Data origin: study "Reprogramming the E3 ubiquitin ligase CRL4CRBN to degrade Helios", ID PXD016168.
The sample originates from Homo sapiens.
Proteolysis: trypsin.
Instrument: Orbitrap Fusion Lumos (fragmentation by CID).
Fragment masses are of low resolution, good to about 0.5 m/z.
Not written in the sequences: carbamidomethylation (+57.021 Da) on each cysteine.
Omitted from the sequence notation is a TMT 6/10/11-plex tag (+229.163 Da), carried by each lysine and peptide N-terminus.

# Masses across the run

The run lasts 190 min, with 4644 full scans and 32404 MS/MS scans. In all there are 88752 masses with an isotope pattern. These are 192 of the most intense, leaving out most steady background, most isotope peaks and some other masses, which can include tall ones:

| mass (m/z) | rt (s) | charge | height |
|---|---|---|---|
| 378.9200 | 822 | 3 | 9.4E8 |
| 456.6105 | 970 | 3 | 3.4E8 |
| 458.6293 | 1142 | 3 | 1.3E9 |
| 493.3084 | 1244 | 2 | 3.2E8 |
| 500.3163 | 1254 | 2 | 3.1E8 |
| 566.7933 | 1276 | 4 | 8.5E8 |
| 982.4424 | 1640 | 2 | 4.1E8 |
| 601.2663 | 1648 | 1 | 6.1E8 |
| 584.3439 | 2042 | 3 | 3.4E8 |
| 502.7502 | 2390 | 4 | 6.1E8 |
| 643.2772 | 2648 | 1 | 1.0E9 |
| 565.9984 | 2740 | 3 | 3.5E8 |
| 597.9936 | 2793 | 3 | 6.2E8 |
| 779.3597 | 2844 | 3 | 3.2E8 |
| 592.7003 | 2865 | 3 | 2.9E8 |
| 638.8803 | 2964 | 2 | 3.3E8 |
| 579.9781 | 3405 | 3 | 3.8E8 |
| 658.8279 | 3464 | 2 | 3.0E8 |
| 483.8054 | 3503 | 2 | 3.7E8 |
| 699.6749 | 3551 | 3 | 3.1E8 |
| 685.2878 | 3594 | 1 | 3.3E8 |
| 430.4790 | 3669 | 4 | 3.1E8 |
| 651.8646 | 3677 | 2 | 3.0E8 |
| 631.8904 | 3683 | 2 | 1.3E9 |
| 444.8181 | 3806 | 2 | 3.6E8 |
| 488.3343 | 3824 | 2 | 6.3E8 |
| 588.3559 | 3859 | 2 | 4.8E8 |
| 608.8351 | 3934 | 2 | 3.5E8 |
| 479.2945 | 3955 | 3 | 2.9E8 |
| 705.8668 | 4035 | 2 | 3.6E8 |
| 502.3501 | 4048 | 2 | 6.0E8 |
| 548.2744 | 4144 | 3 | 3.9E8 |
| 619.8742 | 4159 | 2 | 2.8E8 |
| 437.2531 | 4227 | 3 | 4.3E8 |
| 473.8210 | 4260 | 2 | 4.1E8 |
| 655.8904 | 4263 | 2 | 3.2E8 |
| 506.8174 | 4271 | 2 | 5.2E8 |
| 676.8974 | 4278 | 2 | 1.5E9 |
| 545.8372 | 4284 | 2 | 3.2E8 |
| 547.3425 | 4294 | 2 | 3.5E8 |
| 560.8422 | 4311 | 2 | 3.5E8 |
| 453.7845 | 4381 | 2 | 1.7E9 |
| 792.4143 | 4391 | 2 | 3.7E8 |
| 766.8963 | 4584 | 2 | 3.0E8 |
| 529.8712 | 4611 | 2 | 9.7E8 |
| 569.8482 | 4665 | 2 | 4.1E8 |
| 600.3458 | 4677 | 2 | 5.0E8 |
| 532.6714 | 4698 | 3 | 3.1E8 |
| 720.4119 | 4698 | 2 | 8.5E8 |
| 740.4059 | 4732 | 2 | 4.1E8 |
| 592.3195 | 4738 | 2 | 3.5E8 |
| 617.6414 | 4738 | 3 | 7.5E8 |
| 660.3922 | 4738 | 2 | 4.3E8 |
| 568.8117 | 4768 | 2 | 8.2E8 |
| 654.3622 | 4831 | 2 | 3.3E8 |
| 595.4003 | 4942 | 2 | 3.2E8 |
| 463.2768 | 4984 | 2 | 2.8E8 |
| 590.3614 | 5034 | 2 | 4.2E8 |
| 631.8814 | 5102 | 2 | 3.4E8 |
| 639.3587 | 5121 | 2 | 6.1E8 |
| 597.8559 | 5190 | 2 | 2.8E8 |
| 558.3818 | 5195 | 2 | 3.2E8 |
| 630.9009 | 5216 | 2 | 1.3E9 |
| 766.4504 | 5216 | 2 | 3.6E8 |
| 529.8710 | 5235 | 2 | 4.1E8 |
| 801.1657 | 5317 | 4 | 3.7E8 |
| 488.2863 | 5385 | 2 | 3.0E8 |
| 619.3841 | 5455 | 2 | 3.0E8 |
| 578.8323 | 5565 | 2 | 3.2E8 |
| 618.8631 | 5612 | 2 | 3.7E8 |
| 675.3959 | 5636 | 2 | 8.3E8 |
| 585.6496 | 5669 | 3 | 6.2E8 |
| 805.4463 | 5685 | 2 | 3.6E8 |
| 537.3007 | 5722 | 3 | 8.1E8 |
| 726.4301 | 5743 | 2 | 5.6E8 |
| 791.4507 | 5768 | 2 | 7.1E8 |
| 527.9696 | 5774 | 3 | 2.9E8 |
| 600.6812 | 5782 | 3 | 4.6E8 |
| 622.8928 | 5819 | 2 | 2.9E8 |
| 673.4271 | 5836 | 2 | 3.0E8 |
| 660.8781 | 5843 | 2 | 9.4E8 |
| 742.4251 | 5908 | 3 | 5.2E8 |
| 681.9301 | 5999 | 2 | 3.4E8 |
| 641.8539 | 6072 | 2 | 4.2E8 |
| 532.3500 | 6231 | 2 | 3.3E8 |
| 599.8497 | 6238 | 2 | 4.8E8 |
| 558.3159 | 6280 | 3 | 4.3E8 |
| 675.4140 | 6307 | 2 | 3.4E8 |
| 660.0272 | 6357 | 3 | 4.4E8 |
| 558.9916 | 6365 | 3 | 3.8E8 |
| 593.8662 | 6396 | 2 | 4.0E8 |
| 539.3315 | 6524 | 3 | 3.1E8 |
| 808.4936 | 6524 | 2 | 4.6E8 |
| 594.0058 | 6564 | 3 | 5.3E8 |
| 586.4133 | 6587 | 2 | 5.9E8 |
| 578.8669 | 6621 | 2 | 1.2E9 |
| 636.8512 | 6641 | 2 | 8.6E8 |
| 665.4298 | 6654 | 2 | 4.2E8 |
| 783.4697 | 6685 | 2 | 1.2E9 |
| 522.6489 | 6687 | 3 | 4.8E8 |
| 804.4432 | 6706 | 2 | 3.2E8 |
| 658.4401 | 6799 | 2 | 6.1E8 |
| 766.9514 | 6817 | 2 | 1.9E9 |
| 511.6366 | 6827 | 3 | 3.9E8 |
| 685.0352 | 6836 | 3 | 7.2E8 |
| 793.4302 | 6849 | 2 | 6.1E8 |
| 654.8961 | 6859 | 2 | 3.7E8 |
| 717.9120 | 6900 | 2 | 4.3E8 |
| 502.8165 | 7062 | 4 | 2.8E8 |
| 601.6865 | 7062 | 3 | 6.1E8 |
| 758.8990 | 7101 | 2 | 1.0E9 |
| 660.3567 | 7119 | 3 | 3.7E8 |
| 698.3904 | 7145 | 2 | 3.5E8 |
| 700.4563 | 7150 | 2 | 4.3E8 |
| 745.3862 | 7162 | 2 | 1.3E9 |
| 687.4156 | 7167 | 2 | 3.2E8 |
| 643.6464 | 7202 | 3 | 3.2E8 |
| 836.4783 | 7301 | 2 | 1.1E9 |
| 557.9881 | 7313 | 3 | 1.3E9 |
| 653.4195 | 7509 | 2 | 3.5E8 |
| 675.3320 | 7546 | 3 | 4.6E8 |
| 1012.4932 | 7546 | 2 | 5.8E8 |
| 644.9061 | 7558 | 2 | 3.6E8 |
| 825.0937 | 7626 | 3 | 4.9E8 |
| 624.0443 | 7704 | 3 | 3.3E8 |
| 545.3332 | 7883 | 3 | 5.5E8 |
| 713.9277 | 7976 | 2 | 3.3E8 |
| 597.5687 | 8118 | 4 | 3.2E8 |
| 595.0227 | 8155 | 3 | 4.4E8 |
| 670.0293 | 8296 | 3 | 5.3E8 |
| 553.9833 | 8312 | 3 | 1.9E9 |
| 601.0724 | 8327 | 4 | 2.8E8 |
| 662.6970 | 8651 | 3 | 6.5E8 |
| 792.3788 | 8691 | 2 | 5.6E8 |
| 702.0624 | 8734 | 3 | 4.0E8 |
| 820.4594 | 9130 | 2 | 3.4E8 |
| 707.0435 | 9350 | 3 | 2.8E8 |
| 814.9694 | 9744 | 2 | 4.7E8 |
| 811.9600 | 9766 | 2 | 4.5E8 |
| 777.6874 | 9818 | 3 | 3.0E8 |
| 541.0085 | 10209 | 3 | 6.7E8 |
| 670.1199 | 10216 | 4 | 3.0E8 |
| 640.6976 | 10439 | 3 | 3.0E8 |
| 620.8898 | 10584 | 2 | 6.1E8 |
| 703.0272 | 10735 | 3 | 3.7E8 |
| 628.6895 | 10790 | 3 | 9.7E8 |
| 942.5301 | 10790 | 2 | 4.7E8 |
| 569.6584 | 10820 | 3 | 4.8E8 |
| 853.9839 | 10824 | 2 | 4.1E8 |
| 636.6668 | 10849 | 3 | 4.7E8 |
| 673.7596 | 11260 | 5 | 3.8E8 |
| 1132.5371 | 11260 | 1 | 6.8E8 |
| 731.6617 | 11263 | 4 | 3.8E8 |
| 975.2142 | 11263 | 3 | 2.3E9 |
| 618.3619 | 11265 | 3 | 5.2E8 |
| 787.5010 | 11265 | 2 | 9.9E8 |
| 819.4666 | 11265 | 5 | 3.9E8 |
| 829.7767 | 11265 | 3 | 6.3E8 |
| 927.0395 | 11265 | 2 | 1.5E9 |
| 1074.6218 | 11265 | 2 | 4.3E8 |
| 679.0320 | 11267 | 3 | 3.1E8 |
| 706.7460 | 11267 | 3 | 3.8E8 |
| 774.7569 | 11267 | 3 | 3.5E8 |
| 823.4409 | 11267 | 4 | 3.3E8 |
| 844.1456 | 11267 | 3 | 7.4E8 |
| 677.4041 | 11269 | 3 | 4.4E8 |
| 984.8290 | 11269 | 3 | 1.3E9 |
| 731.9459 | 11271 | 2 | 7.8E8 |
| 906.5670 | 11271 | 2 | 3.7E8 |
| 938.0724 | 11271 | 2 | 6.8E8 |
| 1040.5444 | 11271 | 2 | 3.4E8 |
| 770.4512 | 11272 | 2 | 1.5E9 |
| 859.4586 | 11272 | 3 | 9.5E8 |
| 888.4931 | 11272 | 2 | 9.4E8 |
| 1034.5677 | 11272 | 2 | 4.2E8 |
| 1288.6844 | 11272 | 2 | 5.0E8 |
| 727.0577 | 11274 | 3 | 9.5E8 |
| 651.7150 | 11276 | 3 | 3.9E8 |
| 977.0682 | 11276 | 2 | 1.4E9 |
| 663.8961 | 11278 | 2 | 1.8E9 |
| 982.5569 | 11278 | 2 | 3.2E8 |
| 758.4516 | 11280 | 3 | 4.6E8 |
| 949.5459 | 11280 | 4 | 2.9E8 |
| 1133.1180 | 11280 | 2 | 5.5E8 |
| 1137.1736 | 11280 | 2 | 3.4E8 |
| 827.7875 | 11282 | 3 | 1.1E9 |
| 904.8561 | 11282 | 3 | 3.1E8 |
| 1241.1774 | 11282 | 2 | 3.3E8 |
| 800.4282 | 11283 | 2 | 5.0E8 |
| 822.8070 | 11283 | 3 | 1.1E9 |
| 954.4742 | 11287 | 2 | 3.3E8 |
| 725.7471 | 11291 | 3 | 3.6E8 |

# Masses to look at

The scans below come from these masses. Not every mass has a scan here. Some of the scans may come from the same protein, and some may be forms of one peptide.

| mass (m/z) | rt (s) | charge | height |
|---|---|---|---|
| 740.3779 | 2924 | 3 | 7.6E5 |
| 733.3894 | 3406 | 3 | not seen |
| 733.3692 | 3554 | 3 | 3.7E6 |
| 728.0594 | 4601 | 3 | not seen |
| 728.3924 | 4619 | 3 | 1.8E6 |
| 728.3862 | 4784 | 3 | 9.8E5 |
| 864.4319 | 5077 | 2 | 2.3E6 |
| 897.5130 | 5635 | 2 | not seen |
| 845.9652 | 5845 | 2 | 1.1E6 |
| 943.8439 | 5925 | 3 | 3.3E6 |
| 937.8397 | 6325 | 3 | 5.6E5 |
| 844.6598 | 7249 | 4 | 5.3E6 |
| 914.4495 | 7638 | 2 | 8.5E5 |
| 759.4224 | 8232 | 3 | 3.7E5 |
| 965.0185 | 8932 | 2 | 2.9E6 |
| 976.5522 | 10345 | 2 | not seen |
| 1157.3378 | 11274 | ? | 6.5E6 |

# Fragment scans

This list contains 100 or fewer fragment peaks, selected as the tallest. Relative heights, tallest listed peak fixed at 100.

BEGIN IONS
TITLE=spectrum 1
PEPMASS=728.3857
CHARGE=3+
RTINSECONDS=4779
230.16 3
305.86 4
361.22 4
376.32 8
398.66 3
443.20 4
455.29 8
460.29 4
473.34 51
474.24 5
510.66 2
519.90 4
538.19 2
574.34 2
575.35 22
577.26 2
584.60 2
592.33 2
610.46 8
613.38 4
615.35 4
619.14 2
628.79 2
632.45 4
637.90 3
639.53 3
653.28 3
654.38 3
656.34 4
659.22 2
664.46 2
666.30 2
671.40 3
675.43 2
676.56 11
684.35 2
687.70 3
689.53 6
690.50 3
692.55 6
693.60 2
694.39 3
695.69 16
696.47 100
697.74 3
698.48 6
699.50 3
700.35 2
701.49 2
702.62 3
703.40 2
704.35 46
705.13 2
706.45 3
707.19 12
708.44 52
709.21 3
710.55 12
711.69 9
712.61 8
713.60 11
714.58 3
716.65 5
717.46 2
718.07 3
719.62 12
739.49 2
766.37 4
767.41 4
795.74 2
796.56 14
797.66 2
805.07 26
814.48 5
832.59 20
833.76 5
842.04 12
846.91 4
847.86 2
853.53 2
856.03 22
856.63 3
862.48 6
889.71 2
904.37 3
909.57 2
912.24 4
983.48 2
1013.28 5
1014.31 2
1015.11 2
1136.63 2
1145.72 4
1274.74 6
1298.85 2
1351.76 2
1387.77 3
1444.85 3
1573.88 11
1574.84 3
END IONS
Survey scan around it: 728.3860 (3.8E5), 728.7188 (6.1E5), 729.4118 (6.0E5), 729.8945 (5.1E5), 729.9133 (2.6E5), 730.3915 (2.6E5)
Interpreted peaks:
ion	m/z
y2+	473.34
y13++	805.07
b14++	856.03
b3+	575.35
b6+	832.59
y5+	796.56
y10++	676.56
b13+	1573.88
y3+	610.46
y1+	376.32
y6++ or y2-H2O+	455.29
b10+	1274.74
y14++	862.48
b6-H2O+	814.48
b6+ 13C	833.76
y2+ 13C	474.24
y15++	912.24
b4-NH3+	615.35
b4+	632.45
b2+	460.29
b9+	1145.72
y7++	519.90
y3++	305.86
b1+	361.22
b11++	694.39
b12+	1444.85
b11+	1387.77
b13+ 13C	1574.84
b10++	637.90
y5+ 13C	797.66
y8++	584.60
y10+	1351.76
y6+	909.57
y4+	739.49
Proposed peptide: MVN[Deamidated]GVTPSEELGEHPK, confident, 98%
Source protein: Histone-lysine N-methyltransferase 2D (KMT2D, O14686)

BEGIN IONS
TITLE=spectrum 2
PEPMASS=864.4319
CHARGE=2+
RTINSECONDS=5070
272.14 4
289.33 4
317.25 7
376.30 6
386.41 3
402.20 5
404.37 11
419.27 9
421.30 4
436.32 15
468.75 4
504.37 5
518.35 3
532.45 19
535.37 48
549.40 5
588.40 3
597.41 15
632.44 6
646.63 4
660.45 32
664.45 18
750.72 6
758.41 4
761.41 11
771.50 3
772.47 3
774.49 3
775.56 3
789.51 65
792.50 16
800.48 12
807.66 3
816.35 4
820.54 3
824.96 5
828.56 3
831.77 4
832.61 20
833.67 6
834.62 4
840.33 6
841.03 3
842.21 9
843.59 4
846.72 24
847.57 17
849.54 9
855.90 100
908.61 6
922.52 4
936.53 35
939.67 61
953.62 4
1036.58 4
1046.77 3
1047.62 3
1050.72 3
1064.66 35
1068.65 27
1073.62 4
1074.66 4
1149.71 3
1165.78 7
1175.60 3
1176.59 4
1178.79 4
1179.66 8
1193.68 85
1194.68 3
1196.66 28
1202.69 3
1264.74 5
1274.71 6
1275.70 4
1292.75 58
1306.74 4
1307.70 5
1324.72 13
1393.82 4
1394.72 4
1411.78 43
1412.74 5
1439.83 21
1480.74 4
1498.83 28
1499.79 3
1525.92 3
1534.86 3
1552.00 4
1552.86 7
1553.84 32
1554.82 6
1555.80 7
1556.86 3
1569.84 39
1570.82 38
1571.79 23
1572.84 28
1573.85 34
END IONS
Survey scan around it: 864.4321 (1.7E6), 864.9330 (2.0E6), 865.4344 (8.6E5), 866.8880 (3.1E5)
Interpreted peaks:
ion	m/z
p-H2O++	855.90
b8+	1193.68
b5+	789.51
y7+	939.67
b9+	1292.75
y4+	535.37
y11+	1411.78
b7+	1064.66
b6+	936.53
b11+	1553.84
b4+	660.45
y9+	1196.66
y8+	1068.65
b10+	1439.83
b3+	532.45
y5+	664.45
y6+	792.50
y3+	436.32
y10+	1324.72
b2+	404.37
a5+	761.41
y3-NH3+	419.27
y9-NH3+	1179.66
b1+	317.25
b11+ 13C	1554.82
a4+	632.44
b9-H2O+	1274.71
a6+	908.61
a2+	376.30
a3+	504.37
y10-NH3+	1307.70
a9+	1264.74
y11+ 13C	1412.74
y7-NH3+	922.52
y11-H2O+	1393.82
b8-NH3+	1176.59
y10-H2O+	1306.74
y6-NH3+	775.56
b5-H2O+	771.50
b8+ 13C	1194.68
b8-H2O+	1175.60
y4-NH3+	518.35
y6-H2O+	774.49
b2-H2O+	386.41
Proposed peptide: SSQQEFQEVFNR, confident, 99%
Source protein: ATPase family gene 2 protein homolog B (AFG2B, Q9BVQ7)

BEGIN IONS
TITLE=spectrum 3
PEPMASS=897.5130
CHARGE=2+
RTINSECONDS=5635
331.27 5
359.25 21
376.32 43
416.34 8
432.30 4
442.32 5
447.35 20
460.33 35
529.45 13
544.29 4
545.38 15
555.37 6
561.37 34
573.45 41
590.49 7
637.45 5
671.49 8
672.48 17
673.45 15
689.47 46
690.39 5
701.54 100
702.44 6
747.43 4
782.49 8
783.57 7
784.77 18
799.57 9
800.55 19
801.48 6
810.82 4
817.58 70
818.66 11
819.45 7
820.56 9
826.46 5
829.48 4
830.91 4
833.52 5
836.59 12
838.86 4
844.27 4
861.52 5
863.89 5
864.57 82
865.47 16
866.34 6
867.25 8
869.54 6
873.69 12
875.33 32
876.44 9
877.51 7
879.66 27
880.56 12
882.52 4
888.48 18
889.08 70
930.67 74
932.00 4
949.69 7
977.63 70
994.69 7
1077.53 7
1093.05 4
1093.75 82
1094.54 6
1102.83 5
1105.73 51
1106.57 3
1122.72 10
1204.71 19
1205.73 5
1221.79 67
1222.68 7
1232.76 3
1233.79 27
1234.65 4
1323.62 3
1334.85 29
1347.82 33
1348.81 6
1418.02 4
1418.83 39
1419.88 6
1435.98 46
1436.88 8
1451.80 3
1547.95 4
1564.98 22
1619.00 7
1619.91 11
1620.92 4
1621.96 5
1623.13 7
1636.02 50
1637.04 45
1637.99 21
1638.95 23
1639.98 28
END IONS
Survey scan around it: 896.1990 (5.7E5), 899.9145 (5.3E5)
Interpreted peaks:
ion	m/z
b4+	701.54
y7+	1093.75
b5+	864.57
y6+	930.67
y5+	817.58
b6+	977.63
y8+	1221.79
b7+	1105.73
y10+	1435.98
y4+	689.47
y1+	376.32
b3+	573.45
b10+	1418.83
b2+	460.33
y3+	561.37
b9+	1347.82
y9+	1334.85
b8+	1233.79
b1+	359.25
y2+	447.35
y5-NH3+	800.55
y8-NH3+	1204.71
p-H2O++	888.48
y4-NH3+	672.48
b5+ 13C	865.47
a3+	545.38
a5+	836.59
y5+ 13C	818.66
y5-H2O+	799.57
y4-H2O+	671.49
y10+ 13C	1436.88
y8+ 13C	1222.68
a6+	949.69
b10+ 13C	1419.88
b9+ 13C	1348.81
b3-H2O+	555.37
b4+ 13C	702.44
y5-NH3+ 13C	801.48
b2-H2O+	442.32
y4+ 13C	690.39
a1+	331.27
a2+	432.30
b8+ 13C	1234.65
b7+ 13C	1106.57
Proposed peptide: ETLQYLQQNAK, confident, 99%
Source protein: Gamma-tubulin complex component 2 (TUBGCP2, Q9BSJ2)

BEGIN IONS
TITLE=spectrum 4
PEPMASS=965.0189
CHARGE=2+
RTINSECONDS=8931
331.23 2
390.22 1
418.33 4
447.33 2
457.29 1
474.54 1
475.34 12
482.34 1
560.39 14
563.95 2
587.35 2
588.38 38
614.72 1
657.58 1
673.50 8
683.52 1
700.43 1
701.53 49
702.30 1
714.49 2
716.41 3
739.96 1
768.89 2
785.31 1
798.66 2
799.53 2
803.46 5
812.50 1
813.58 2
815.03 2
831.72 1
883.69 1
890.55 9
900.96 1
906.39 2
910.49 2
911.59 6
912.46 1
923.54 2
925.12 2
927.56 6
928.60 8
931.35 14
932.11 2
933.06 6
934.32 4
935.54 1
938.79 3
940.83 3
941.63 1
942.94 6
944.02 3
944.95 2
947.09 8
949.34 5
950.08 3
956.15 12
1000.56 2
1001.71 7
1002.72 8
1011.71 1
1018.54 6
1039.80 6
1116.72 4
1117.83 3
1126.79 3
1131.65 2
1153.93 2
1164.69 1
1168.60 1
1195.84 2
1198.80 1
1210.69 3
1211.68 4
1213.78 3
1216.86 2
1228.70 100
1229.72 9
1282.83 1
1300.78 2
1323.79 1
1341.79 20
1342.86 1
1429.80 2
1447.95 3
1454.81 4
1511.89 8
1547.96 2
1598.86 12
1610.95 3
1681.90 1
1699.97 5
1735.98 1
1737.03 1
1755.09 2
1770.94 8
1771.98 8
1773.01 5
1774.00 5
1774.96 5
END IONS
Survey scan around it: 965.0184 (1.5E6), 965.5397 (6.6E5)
Interpreted peaks:
ion	m/z
y11+	1228.70
b5+	701.53
b4+	588.38
y12+	1341.79
a4+	560.39
y15+	1598.86
b3+	475.34
p-H2O++	956.15
y11+ 13C	1229.72
y8+	890.55
y14+	1511.89
a5+	673.50
b7+	911.59
y9+	1018.54
b8+	1039.80
y7+	803.46
y11-NH3+	1211.68
b2+	418.33
y13+	1454.81
y6+	716.41
b12+	1447.95
b9+	1126.79
y11-H2O+	1210.69
b10+	1213.78
b13+	1610.95
y10+	1131.65
b15+	1755.09
b11+	1300.78
b7+ 13C	912.46
y12+ 13C	1342.86
y4+	482.34
Proposed peptide: TSGLLPLQSSSFYGSR, confident, 99%
Source protein: Ubiquitin carboxyl-terminal hydrolase 37 (USP37, Q86T82)

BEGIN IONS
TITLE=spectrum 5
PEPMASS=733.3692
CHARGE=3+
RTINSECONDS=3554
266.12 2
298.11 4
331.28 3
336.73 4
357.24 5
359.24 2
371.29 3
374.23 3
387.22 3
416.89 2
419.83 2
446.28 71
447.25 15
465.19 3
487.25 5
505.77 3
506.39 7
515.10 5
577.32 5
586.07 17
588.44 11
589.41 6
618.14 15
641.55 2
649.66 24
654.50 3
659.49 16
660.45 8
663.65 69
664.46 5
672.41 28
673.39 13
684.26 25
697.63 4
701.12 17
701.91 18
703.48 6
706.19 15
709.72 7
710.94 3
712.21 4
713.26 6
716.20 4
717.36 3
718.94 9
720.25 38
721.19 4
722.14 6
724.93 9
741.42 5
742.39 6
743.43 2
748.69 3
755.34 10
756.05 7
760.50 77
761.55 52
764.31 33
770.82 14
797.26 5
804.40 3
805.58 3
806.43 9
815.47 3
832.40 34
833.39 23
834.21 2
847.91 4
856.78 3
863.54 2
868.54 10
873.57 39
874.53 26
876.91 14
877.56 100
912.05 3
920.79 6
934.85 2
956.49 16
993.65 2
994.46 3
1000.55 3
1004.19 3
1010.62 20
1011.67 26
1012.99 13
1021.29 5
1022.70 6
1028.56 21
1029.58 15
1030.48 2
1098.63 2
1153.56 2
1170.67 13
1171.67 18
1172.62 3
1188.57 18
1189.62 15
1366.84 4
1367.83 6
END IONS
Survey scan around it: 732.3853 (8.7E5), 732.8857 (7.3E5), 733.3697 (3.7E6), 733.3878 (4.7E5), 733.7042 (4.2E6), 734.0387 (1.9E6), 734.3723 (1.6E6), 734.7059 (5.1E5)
Interpreted peaks:
ion	m/z
y7+	760.50
b2+	446.28
b9++	663.65
y8+	873.57
b10++	720.25
b5+	832.40
y13++	764.31
b4+	672.41
y8+ 13C	874.53
y12++	684.26
b5+ 13C	833.39
b7+	1028.56
y9+	1010.62
b8+	1188.57
y10++ or b8-H2O++	586.07
y6+	659.49
b7+ 13C	1029.58
b8+ 13C	1189.62
b2+ 13C	447.25
y15++	876.91
b11++	770.82
b16++	1012.99
b4+ 13C	673.39
y10+	1170.67
y5+	588.44
y6+ 13C	660.45
y4+	487.25
y12+	1366.84
b1+	331.28
a7+	1000.55
y3+	359.24
Proposed peptide: TDPECPVCHITATQAIR, confident, 99%
Source protein: RNA-binding protein MEX3A (MEX3A, A1L020)

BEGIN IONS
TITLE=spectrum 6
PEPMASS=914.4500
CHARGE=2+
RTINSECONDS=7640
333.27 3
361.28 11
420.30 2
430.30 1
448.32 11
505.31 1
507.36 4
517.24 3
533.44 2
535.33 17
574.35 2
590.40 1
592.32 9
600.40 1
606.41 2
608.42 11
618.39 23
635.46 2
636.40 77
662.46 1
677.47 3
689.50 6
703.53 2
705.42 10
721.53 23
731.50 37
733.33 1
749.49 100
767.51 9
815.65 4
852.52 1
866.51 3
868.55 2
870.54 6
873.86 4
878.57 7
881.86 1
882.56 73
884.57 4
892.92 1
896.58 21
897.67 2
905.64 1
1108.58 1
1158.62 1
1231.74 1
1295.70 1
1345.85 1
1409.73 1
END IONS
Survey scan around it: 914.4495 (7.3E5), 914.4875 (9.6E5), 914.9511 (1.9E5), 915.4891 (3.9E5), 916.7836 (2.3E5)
Interpreted peaks:
ion	m/z
y7+	896.58
y7-H2O+	878.57
y7+ 13C	897.67
Proposed peptide: AQNIM[Oxidation]ESFENPFR, probable, 90%
Source protein: Exosome complex component 10 (EXOSC10, Q01780)

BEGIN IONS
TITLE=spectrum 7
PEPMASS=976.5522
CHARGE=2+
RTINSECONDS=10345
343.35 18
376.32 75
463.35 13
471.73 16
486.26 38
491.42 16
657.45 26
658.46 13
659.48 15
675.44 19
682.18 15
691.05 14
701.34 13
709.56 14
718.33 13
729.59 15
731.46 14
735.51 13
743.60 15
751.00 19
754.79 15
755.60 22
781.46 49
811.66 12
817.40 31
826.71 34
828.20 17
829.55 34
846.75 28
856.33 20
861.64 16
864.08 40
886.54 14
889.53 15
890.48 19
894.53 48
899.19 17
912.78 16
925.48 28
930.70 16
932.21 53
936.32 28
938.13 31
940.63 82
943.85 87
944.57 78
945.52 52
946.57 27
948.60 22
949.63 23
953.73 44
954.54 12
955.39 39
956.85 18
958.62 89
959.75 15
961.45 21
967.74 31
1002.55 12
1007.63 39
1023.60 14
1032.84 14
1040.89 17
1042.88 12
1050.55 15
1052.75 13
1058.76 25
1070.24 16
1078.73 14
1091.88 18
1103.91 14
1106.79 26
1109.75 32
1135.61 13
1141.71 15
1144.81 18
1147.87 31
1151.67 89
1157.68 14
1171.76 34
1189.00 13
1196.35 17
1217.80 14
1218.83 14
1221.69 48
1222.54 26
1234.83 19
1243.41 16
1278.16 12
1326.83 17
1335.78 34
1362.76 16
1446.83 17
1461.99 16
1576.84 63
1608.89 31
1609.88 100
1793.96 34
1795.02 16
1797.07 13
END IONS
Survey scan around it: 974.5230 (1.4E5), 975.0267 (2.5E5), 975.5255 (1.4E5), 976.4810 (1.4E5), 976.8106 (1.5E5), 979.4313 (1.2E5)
Interpreted peaks:
ion	m/z
y11+	1609.88
y1+	376.32
b11+	1576.84
b4+	781.46
b5+	894.53
b6+	1007.63
y8+	1171.76
p-H2O++	967.74
b7+	1106.79
y7+	1058.76
b8+	1234.83
b1+	343.35
y10+	1446.83
b9+	1362.76
y2+	491.42
y4+	718.33
Proposed peptide: LYCDLLVQQVDK, confident, 99%
Source protein: Pleckstrin homology domain-containing family A member 8 (PLEKHA8, Q96JA3)

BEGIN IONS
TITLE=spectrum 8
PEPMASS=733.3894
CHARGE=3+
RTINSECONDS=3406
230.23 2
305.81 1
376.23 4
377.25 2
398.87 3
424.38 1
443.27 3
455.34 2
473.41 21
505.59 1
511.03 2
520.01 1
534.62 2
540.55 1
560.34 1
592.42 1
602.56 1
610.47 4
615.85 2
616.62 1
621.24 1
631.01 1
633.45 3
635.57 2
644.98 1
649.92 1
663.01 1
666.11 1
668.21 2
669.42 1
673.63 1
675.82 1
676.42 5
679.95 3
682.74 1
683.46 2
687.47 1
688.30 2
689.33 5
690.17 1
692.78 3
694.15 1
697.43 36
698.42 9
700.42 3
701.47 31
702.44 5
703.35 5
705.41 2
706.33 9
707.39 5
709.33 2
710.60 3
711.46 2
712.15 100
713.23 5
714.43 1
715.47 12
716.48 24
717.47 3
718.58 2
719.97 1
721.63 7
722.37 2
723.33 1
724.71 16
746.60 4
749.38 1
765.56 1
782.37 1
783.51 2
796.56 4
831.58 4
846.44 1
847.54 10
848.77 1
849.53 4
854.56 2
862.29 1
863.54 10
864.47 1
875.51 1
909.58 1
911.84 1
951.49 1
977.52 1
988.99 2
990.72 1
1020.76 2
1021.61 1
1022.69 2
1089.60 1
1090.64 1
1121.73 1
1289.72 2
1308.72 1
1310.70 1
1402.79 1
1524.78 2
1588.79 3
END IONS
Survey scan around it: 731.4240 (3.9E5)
Compared with scan 1, the neutral mass is about 15.01 Da heavier. Shared peaks include scan 1's y1+, y2+, y3+, y5+ and y10++. Shifted by that mass, divided by the ion's charge: that scan's b6+ to 847.54, b10+ to 1289.72, b11++ to 701.47, b13+ to 1588.79, b14++ to 863.54.
Interpreted peaks:
ion	m/z
b11++	701.47
y2+	473.41
b14++	863.54
b6+	847.54
y10++	676.42
y1+	376.23
b5+	746.60
y5+	796.56
y3+	610.47
b13+	1588.79
y5++	398.87
b10+	1289.72
Proposed peptide: M[Oxidation]VNGVTPSEELGEHPK, confident, 99%
Source protein: Histone-lysine N-methyltransferase 2D (KMT2D, O14686)

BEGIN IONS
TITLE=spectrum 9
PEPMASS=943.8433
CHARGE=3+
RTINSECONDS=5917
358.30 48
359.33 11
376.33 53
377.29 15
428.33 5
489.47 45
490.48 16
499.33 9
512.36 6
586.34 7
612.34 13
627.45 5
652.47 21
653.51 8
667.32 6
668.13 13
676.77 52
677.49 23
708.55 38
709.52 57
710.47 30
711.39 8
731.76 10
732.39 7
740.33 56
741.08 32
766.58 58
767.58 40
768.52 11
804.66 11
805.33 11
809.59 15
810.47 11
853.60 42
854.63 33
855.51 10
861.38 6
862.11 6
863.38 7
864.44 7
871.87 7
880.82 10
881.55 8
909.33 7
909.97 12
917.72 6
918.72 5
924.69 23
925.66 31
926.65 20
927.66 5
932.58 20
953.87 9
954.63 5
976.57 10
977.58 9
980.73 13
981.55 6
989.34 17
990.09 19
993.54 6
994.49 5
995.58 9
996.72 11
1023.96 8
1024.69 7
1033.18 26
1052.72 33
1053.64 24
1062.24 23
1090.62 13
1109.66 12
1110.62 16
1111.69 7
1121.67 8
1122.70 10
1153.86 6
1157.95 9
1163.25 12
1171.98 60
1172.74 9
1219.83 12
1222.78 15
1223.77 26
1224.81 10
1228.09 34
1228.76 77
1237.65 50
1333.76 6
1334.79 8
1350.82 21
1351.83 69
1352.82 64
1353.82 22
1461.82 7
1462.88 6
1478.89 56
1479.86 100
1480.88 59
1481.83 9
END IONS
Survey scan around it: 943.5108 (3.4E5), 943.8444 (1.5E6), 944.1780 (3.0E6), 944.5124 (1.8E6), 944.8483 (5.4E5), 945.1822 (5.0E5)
Interpreted peaks:
ion	m/z
y13+	1479.86
y12+	1351.83
y12+ 13C	1352.82
y13+ 13C	1480.88
y5+	766.58
y4+	709.52
b12+	1478.89
b12++ or y13++	740.33
y1+	376.33
y12++	676.77
b1+	358.30
y2+	489.47
y6+	853.60
b5+	708.55
b23++	1228.09
y9+	1052.72
y4+ 13C	710.47
y9+ 13C	1053.64
y7+	924.69
b11+	1350.82
y3+	652.47
b18++	989.34
y2+ 13C	490.48
b6+	809.59
y1+ 13C	377.29
b10+	1222.78
b9+	1109.66
y14++	804.66
y8+	995.58
y17++ or b17++	953.87
y3+ 13C	653.51
y12-NH3+	1334.79
b3+	512.36
y10+	1153.86
Proposed peptide: QPGPVTN[Deamidated]GQLQQPTTGAASGGYIK, possible, 60%; QPGPVTNGQ[Deamidated]LQQPTTGAASGGYIK, unlikely, 25%; QPGPVTNGQLQ[Deamidated]QPTTGAASGGYIK, unlikely, 5%; QPGPVTNGQLQQ[Deamidated]PTTGAASGGYIK, unlikely, 5%
The doubt is over which residue is modified.
Source protein: Synaptosomal-associated protein 23 (SNAP23, O00161)

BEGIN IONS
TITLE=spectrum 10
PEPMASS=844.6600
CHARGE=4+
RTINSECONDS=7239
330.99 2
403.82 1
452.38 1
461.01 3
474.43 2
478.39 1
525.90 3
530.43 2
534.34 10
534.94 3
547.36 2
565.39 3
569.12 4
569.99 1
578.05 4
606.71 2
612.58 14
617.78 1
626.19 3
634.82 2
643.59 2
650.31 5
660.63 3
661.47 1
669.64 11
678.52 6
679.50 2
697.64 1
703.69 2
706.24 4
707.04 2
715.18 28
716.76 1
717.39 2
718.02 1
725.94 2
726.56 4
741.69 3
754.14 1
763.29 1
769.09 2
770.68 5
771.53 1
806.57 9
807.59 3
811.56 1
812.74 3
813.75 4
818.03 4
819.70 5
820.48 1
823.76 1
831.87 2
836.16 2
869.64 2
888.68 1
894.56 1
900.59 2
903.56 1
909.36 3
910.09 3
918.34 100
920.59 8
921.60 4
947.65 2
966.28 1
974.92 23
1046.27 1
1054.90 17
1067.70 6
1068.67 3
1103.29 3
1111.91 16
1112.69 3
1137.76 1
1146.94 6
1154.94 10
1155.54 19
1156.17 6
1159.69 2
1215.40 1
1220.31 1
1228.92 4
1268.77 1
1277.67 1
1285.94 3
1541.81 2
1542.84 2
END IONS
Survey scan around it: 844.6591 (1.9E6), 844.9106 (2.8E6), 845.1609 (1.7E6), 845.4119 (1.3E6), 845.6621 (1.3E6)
Interpreted peaks:
ion	m/z
y16++	918.34
b10++	715.18
y17++	974.92
y18++	1054.90
y19++	1111.91
y16+++	612.58
y20++	1154.94
b7++	534.34
b5+	806.57
b4+	678.52
b7+	1067.70
y21++	1228.92
y22++	1285.94
b5+ 13C	807.59
b7+ 13C	1068.67
b3+	565.39
y8++	474.43
y8+	947.65
b11+	1541.81
b4+ 13C	679.50
b11+ 13C	1542.84
Proposed peptide: FTSLQNFSNCLPNSCTTQVPNHSLSHR, confident, 99%
Source protein: Cell division cycle protein 27 homolog (CDC27, P30260)

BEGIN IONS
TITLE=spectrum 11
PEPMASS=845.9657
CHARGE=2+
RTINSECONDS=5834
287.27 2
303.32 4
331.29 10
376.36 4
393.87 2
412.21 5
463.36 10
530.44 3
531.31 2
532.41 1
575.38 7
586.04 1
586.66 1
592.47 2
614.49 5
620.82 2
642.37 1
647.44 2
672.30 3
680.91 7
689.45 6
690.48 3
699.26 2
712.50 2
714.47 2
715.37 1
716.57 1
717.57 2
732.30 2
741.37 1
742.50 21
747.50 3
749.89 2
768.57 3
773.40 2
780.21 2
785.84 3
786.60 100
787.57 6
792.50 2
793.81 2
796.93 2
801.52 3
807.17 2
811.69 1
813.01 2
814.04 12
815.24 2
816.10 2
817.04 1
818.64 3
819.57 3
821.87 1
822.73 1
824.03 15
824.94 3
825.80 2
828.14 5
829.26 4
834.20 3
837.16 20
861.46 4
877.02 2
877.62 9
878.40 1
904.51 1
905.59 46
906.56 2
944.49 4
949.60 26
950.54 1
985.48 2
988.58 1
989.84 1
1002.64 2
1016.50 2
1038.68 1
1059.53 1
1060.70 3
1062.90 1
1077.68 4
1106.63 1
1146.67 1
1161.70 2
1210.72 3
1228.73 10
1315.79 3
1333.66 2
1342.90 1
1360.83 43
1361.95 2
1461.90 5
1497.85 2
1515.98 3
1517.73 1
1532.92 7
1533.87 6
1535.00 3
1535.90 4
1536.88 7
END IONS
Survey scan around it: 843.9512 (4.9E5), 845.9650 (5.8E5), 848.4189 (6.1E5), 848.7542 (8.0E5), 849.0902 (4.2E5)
Interpreted peaks:
ion	m/z
y5+	786.60
b5+	905.59
y9+	1360.83
y6+	949.60
b4+	742.50
p-H2O++	837.16
b8+	1228.73
b1+	331.29
y2+	463.36
a5+	877.62
y3-NH3+	575.38
y9++	680.91
y4+	689.45
y5+ 13C	787.57
b3+	614.49
y7+	1077.68
y1+	376.36
a1+	303.32
y5-H2O+	768.57
b9+	1315.79
b8-H2O+	1210.72
y7-NH3+	1060.70
y4+ 13C	690.48
a4+	714.47
y9+ 13C	1361.95
b5+ 13C	906.56
y6+ 13C	950.54
Proposed peptide: TPWQYPPESK, confident, 99%
Source protein: 2-hydroxyacyl-CoA lyase 1 (HACL1, Q9UJ83)

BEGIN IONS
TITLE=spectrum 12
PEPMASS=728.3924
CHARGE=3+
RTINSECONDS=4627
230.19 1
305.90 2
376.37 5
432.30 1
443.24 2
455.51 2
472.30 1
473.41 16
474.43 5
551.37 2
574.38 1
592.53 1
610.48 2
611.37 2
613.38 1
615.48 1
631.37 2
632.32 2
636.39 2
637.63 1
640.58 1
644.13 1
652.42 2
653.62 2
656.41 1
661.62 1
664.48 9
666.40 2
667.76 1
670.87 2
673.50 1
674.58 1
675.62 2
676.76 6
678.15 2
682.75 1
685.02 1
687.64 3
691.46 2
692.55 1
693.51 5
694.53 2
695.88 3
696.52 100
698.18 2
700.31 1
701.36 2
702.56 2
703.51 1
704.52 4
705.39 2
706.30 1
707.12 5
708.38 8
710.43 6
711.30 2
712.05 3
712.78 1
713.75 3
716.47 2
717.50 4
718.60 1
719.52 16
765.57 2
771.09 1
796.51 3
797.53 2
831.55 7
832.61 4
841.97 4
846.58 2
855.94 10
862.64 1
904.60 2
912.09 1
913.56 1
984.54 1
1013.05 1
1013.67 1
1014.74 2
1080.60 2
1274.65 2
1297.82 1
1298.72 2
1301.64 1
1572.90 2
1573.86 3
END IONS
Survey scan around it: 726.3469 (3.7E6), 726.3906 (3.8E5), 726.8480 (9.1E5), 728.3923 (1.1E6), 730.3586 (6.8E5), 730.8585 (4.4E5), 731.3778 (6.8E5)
Interpreted peaks:
ion	m/z
y2+	473.41
b6+	831.55
y10++	676.76
y2+ 13C	474.43
y1+	376.37
b6+ 13C	832.61
y5+	796.51
y3+	610.48
a5+	702.56
b4+	631.37
y5+ 13C	797.53
Proposed peptide: MVNGVTPSEELGEHPK picked at isotope +1, possible, 50%; MVN[Deamidated]GVTPSEELGEHPK, unlikely, 30%
Deamidation and a 13C precursor both add about 1 Da.
Source protein: Histone-lysine N-methyltransferase 2D (KMT2D, O14686), if the peptide is right

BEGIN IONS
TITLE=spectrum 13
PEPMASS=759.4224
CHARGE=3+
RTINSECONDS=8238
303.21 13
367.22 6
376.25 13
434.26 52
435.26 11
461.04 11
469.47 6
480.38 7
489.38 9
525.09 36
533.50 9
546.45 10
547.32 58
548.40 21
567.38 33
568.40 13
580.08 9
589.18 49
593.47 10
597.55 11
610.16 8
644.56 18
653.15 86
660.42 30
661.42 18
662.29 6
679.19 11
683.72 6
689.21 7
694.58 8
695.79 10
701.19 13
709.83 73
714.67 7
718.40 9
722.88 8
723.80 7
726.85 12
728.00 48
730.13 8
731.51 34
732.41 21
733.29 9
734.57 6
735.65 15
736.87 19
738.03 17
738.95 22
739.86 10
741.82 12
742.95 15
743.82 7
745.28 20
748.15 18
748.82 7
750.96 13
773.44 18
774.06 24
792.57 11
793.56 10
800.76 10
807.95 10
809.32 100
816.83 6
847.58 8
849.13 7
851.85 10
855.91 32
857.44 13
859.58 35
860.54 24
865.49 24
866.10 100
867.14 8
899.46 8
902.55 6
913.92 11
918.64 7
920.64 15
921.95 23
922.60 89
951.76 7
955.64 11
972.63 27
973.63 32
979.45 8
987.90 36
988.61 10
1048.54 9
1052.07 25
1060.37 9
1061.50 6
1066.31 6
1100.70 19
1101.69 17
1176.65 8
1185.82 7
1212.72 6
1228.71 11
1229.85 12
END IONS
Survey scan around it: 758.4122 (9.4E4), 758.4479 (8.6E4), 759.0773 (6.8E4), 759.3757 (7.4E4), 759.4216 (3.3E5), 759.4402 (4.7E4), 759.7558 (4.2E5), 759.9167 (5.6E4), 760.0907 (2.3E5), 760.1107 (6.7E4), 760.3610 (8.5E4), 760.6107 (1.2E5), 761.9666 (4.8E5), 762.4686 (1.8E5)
Interpreted peaks:
ion	m/z
b12++	809.32
b9++	653.15
b10++	709.83
y4+	547.32
y3+	434.26
b8++	589.18
b7++	525.09
b15++	987.90
y7+	859.58
y6+	731.51
b3+	567.38
y14++	855.91
y5+	660.42
y8+	972.63
b13++	865.49
y7+ 13C	860.54
y4+ 13C	548.40
y9+	1100.70
b11++	773.44
y9+ 13C	1101.69
y12++	742.95
b6+	920.64
y2+	303.21
b3+ 13C	568.40
y3+ 13C	435.26
y16++	955.64
b5+	792.57
y11++	679.19
b6++	461.04
y10+	1228.71
b7+	1048.54
b8+	1176.65
b2+	480.38
b1+	367.22
b6-H2O+	902.55
Proposed peptide: HLSPQQQQQLQALLMQR, confident, 99%
Source protein: Histone-lysine N-methyltransferase 2D (KMT2D, O14686)

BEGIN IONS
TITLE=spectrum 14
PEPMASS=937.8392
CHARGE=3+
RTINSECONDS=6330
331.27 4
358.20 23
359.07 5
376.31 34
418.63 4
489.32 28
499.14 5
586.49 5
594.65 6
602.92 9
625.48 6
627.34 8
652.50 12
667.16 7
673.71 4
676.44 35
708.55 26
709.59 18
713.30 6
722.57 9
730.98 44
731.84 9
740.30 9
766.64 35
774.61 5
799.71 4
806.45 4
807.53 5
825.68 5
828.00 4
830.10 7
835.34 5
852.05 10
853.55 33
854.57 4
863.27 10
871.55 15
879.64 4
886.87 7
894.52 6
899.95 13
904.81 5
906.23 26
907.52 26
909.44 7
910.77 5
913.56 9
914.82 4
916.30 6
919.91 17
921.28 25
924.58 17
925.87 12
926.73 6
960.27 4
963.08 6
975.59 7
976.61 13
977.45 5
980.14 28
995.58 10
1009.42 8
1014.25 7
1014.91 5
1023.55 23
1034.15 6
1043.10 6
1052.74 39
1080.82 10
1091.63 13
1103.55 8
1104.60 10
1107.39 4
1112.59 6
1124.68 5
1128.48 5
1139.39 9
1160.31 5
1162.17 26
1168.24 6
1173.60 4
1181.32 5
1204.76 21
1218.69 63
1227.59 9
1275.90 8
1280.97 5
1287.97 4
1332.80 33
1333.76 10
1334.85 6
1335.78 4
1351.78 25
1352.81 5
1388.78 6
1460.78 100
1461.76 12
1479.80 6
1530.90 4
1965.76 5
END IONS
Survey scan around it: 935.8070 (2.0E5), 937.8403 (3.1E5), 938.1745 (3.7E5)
Interpreted peaks:
ion	m/z
b12+	1460.78
b23++	1218.69
b12++	730.98
y9+ or y19++	1052.74
y5+	766.64
y12++	676.44
y1+	376.31
y6+	853.55
b11+	1332.80
y2+	489.32
b18++	980.14
b5+	708.55
y7-NH3+	907.52
b22++	1162.17
y12+	1351.78
b19++	1023.55
b1+	358.20
b10+	1204.76
y7+	924.58
b15-H2O++	871.55
b9+	1091.63
b16-H2O++	899.95
b12+ 13C	1461.76
y3+	652.50
y15-H2O++	852.05
b11+ 13C	1333.76
b21++	1080.82
y8+	995.58
b10++	602.92
y13++	740.30
y23++	1227.59
b14++	830.10
y13+	1479.80
b20-H2O++	1043.10
b1+ 13C	359.07
y12+ 13C	1352.81
y6+ 13C	854.57
Proposed peptide: QPGPVTN[Ammonia-loss]GQLQQPTTGAASGGYIK, likely, 70%
Source protein: Synaptosomal-associated protein 23 (SNAP23, O00161), if the peptide is right

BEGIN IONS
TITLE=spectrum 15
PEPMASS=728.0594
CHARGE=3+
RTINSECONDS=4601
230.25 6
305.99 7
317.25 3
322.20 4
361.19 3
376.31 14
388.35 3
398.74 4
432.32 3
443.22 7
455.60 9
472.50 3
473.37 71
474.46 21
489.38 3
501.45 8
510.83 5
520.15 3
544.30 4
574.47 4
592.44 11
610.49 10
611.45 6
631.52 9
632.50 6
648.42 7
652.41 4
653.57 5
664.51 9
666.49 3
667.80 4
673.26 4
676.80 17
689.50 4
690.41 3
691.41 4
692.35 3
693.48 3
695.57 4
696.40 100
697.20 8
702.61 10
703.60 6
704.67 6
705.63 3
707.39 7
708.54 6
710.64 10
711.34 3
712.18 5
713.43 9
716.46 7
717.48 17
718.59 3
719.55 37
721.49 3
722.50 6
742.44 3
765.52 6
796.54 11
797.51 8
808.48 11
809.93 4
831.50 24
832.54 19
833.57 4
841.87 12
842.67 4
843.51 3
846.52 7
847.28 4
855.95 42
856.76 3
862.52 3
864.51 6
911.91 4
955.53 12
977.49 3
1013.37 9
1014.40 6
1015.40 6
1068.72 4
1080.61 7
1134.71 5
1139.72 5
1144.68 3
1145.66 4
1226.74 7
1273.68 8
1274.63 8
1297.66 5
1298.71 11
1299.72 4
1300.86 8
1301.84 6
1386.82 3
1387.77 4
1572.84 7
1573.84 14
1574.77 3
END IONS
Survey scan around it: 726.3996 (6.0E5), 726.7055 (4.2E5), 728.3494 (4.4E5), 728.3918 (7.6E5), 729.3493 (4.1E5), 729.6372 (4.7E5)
Against scan 1, this peptide measures about 0.98 Da lighter. The peaks in common include scan 1's b1+, y1+, y2+, y3+, y5+ and y10++.
Interpreted peaks:
ion	m/z
y2+	473.37
b6+	831.50
y2+ 13C	474.46
y10++	676.80
y1+	376.31
y5+	796.54
y3-H2O+	592.44
y3+	610.49
b5-NH3+ or b12-H2O++	713.43
y6++	455.60
b4+	631.52
b10+	1273.68
b10+ 13C	1274.63
b13+	1572.84
y5++	398.74
b3+	574.47
a2+	432.32
b11+	1386.82
b9+	1144.68
b1+	361.19
y4-H2O+	721.49
Proposed peptide: MVNGVTPSEELGEHPK, confident, 99%
Source protein: Histone-lysine N-methyltransferase 2D (KMT2D, O14686)

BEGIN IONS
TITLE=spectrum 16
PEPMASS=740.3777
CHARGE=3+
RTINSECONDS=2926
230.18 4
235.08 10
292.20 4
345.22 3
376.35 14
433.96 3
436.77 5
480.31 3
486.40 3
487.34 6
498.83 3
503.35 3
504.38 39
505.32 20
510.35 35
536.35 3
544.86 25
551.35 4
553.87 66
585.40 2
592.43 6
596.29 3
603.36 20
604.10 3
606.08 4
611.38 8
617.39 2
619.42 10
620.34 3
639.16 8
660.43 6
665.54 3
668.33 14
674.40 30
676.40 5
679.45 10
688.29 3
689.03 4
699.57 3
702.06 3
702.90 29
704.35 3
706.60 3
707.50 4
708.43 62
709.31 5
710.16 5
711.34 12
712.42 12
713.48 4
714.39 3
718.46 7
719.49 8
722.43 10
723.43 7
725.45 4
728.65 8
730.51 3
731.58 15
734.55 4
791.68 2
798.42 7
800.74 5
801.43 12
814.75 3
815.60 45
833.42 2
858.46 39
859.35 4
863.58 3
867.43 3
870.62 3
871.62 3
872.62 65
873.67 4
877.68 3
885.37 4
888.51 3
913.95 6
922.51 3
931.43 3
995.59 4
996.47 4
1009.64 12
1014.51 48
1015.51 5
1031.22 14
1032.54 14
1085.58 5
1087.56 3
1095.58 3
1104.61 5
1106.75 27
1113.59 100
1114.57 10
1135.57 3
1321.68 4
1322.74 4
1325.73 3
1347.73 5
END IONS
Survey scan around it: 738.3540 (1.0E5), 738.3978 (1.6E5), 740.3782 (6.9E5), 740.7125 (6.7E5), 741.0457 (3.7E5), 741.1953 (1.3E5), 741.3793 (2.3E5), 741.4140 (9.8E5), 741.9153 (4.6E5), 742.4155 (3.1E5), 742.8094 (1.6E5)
Interpreted peaks:
ion	m/z
b8+	1113.59
y8++	553.87
y6+	872.62
b7+	1014.51
y5+	815.60
y2+	504.38
b14++	858.46
b10++	674.40
y8+	1106.75
y8-H2O++	544.86
y9++	603.36
y1+	376.35
y10++	668.33
y7+	1009.64
b4+ or y11++	711.34
y3+	619.42
b8+ 13C	1114.57
b5+	798.42
y4+	718.46
y2-NH3+	487.34
b7+ 13C	1015.51
b10+	1347.73
y6+ 13C	873.67
b6+	885.37
b3+	551.35
b15++	922.51
b6-H2O+	867.43
y2-H2O+	486.40
b8-H2O+	1095.58
y14++	870.62
b2+	480.31
y3+ 13C	620.34
Proposed peptide: YSACSSEVPHGPVDQK, confident, 99%
Source protein: BAG family molecular chaperone regulator 2 (BAG2, O95816)

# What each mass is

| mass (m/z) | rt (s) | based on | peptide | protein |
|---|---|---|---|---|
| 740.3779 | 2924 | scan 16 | YSACSSEVPHGPVDQK | BAG2 |
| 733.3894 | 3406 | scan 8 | M[Oxidation]VNGVTPSEELGEHPK | KMT2D |
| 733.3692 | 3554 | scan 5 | TDPECPVCHITATQAIR | MEX3A |
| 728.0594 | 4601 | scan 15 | MVNGVTPSEELGEHPK | KMT2D |
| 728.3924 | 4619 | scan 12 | MVNGVTPSEELGEHPK picked at isotope +1 (only a guess) | KMT2D, if the peptide is right |
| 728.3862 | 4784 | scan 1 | MVN[Deamidated]GVTPSEELGEHPK | KMT2D |
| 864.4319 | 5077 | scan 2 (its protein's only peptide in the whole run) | SSQQEFQEVFNR | AFG2B (rests on one peptide) |
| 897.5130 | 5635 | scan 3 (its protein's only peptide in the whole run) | ETLQYLQQNAK | TUBGCP2 (rests on one peptide) |
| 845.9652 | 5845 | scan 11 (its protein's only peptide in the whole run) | TPWQYPPESK | HACL1 (rests on one peptide) |
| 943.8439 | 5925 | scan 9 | QPGPVTN[Deamidated]GQLQQPTTGAASGGYIK (site uncertain) | SNAP23 |
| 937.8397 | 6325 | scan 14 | QPGPVTN[Ammonia-loss]GQLQQPTTGAASGGYIK (uncertain) | SNAP23, if the peptide is right |
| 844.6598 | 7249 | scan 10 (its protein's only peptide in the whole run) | FTSLQNFSNCLPNSCTTQVPNHSLSHR | CDC27 (rests on one peptide) |
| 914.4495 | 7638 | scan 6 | AQNIM[Oxidation]ESFENPFR | EXOSC10 |
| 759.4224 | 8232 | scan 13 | HLSPQQQQQLQALLMQR | KMT2D |
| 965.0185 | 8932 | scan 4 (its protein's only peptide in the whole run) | TSGLLPLQSSSFYGSR | USP37 (rests on one peptide) |
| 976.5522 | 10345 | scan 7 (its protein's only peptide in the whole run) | LYCDLLVQQVDK | PLEKHA8 (rests on one peptide) |
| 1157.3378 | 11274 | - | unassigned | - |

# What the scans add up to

- Scans 1, 8, 13 and 15: 2 peptides of Histone-lysine N-methyltransferase 2D (KMT2D, O14686). These scans cover residues 4213-4229 and 4638-4653 of its 5537 residues. Scan 12 may belong here too.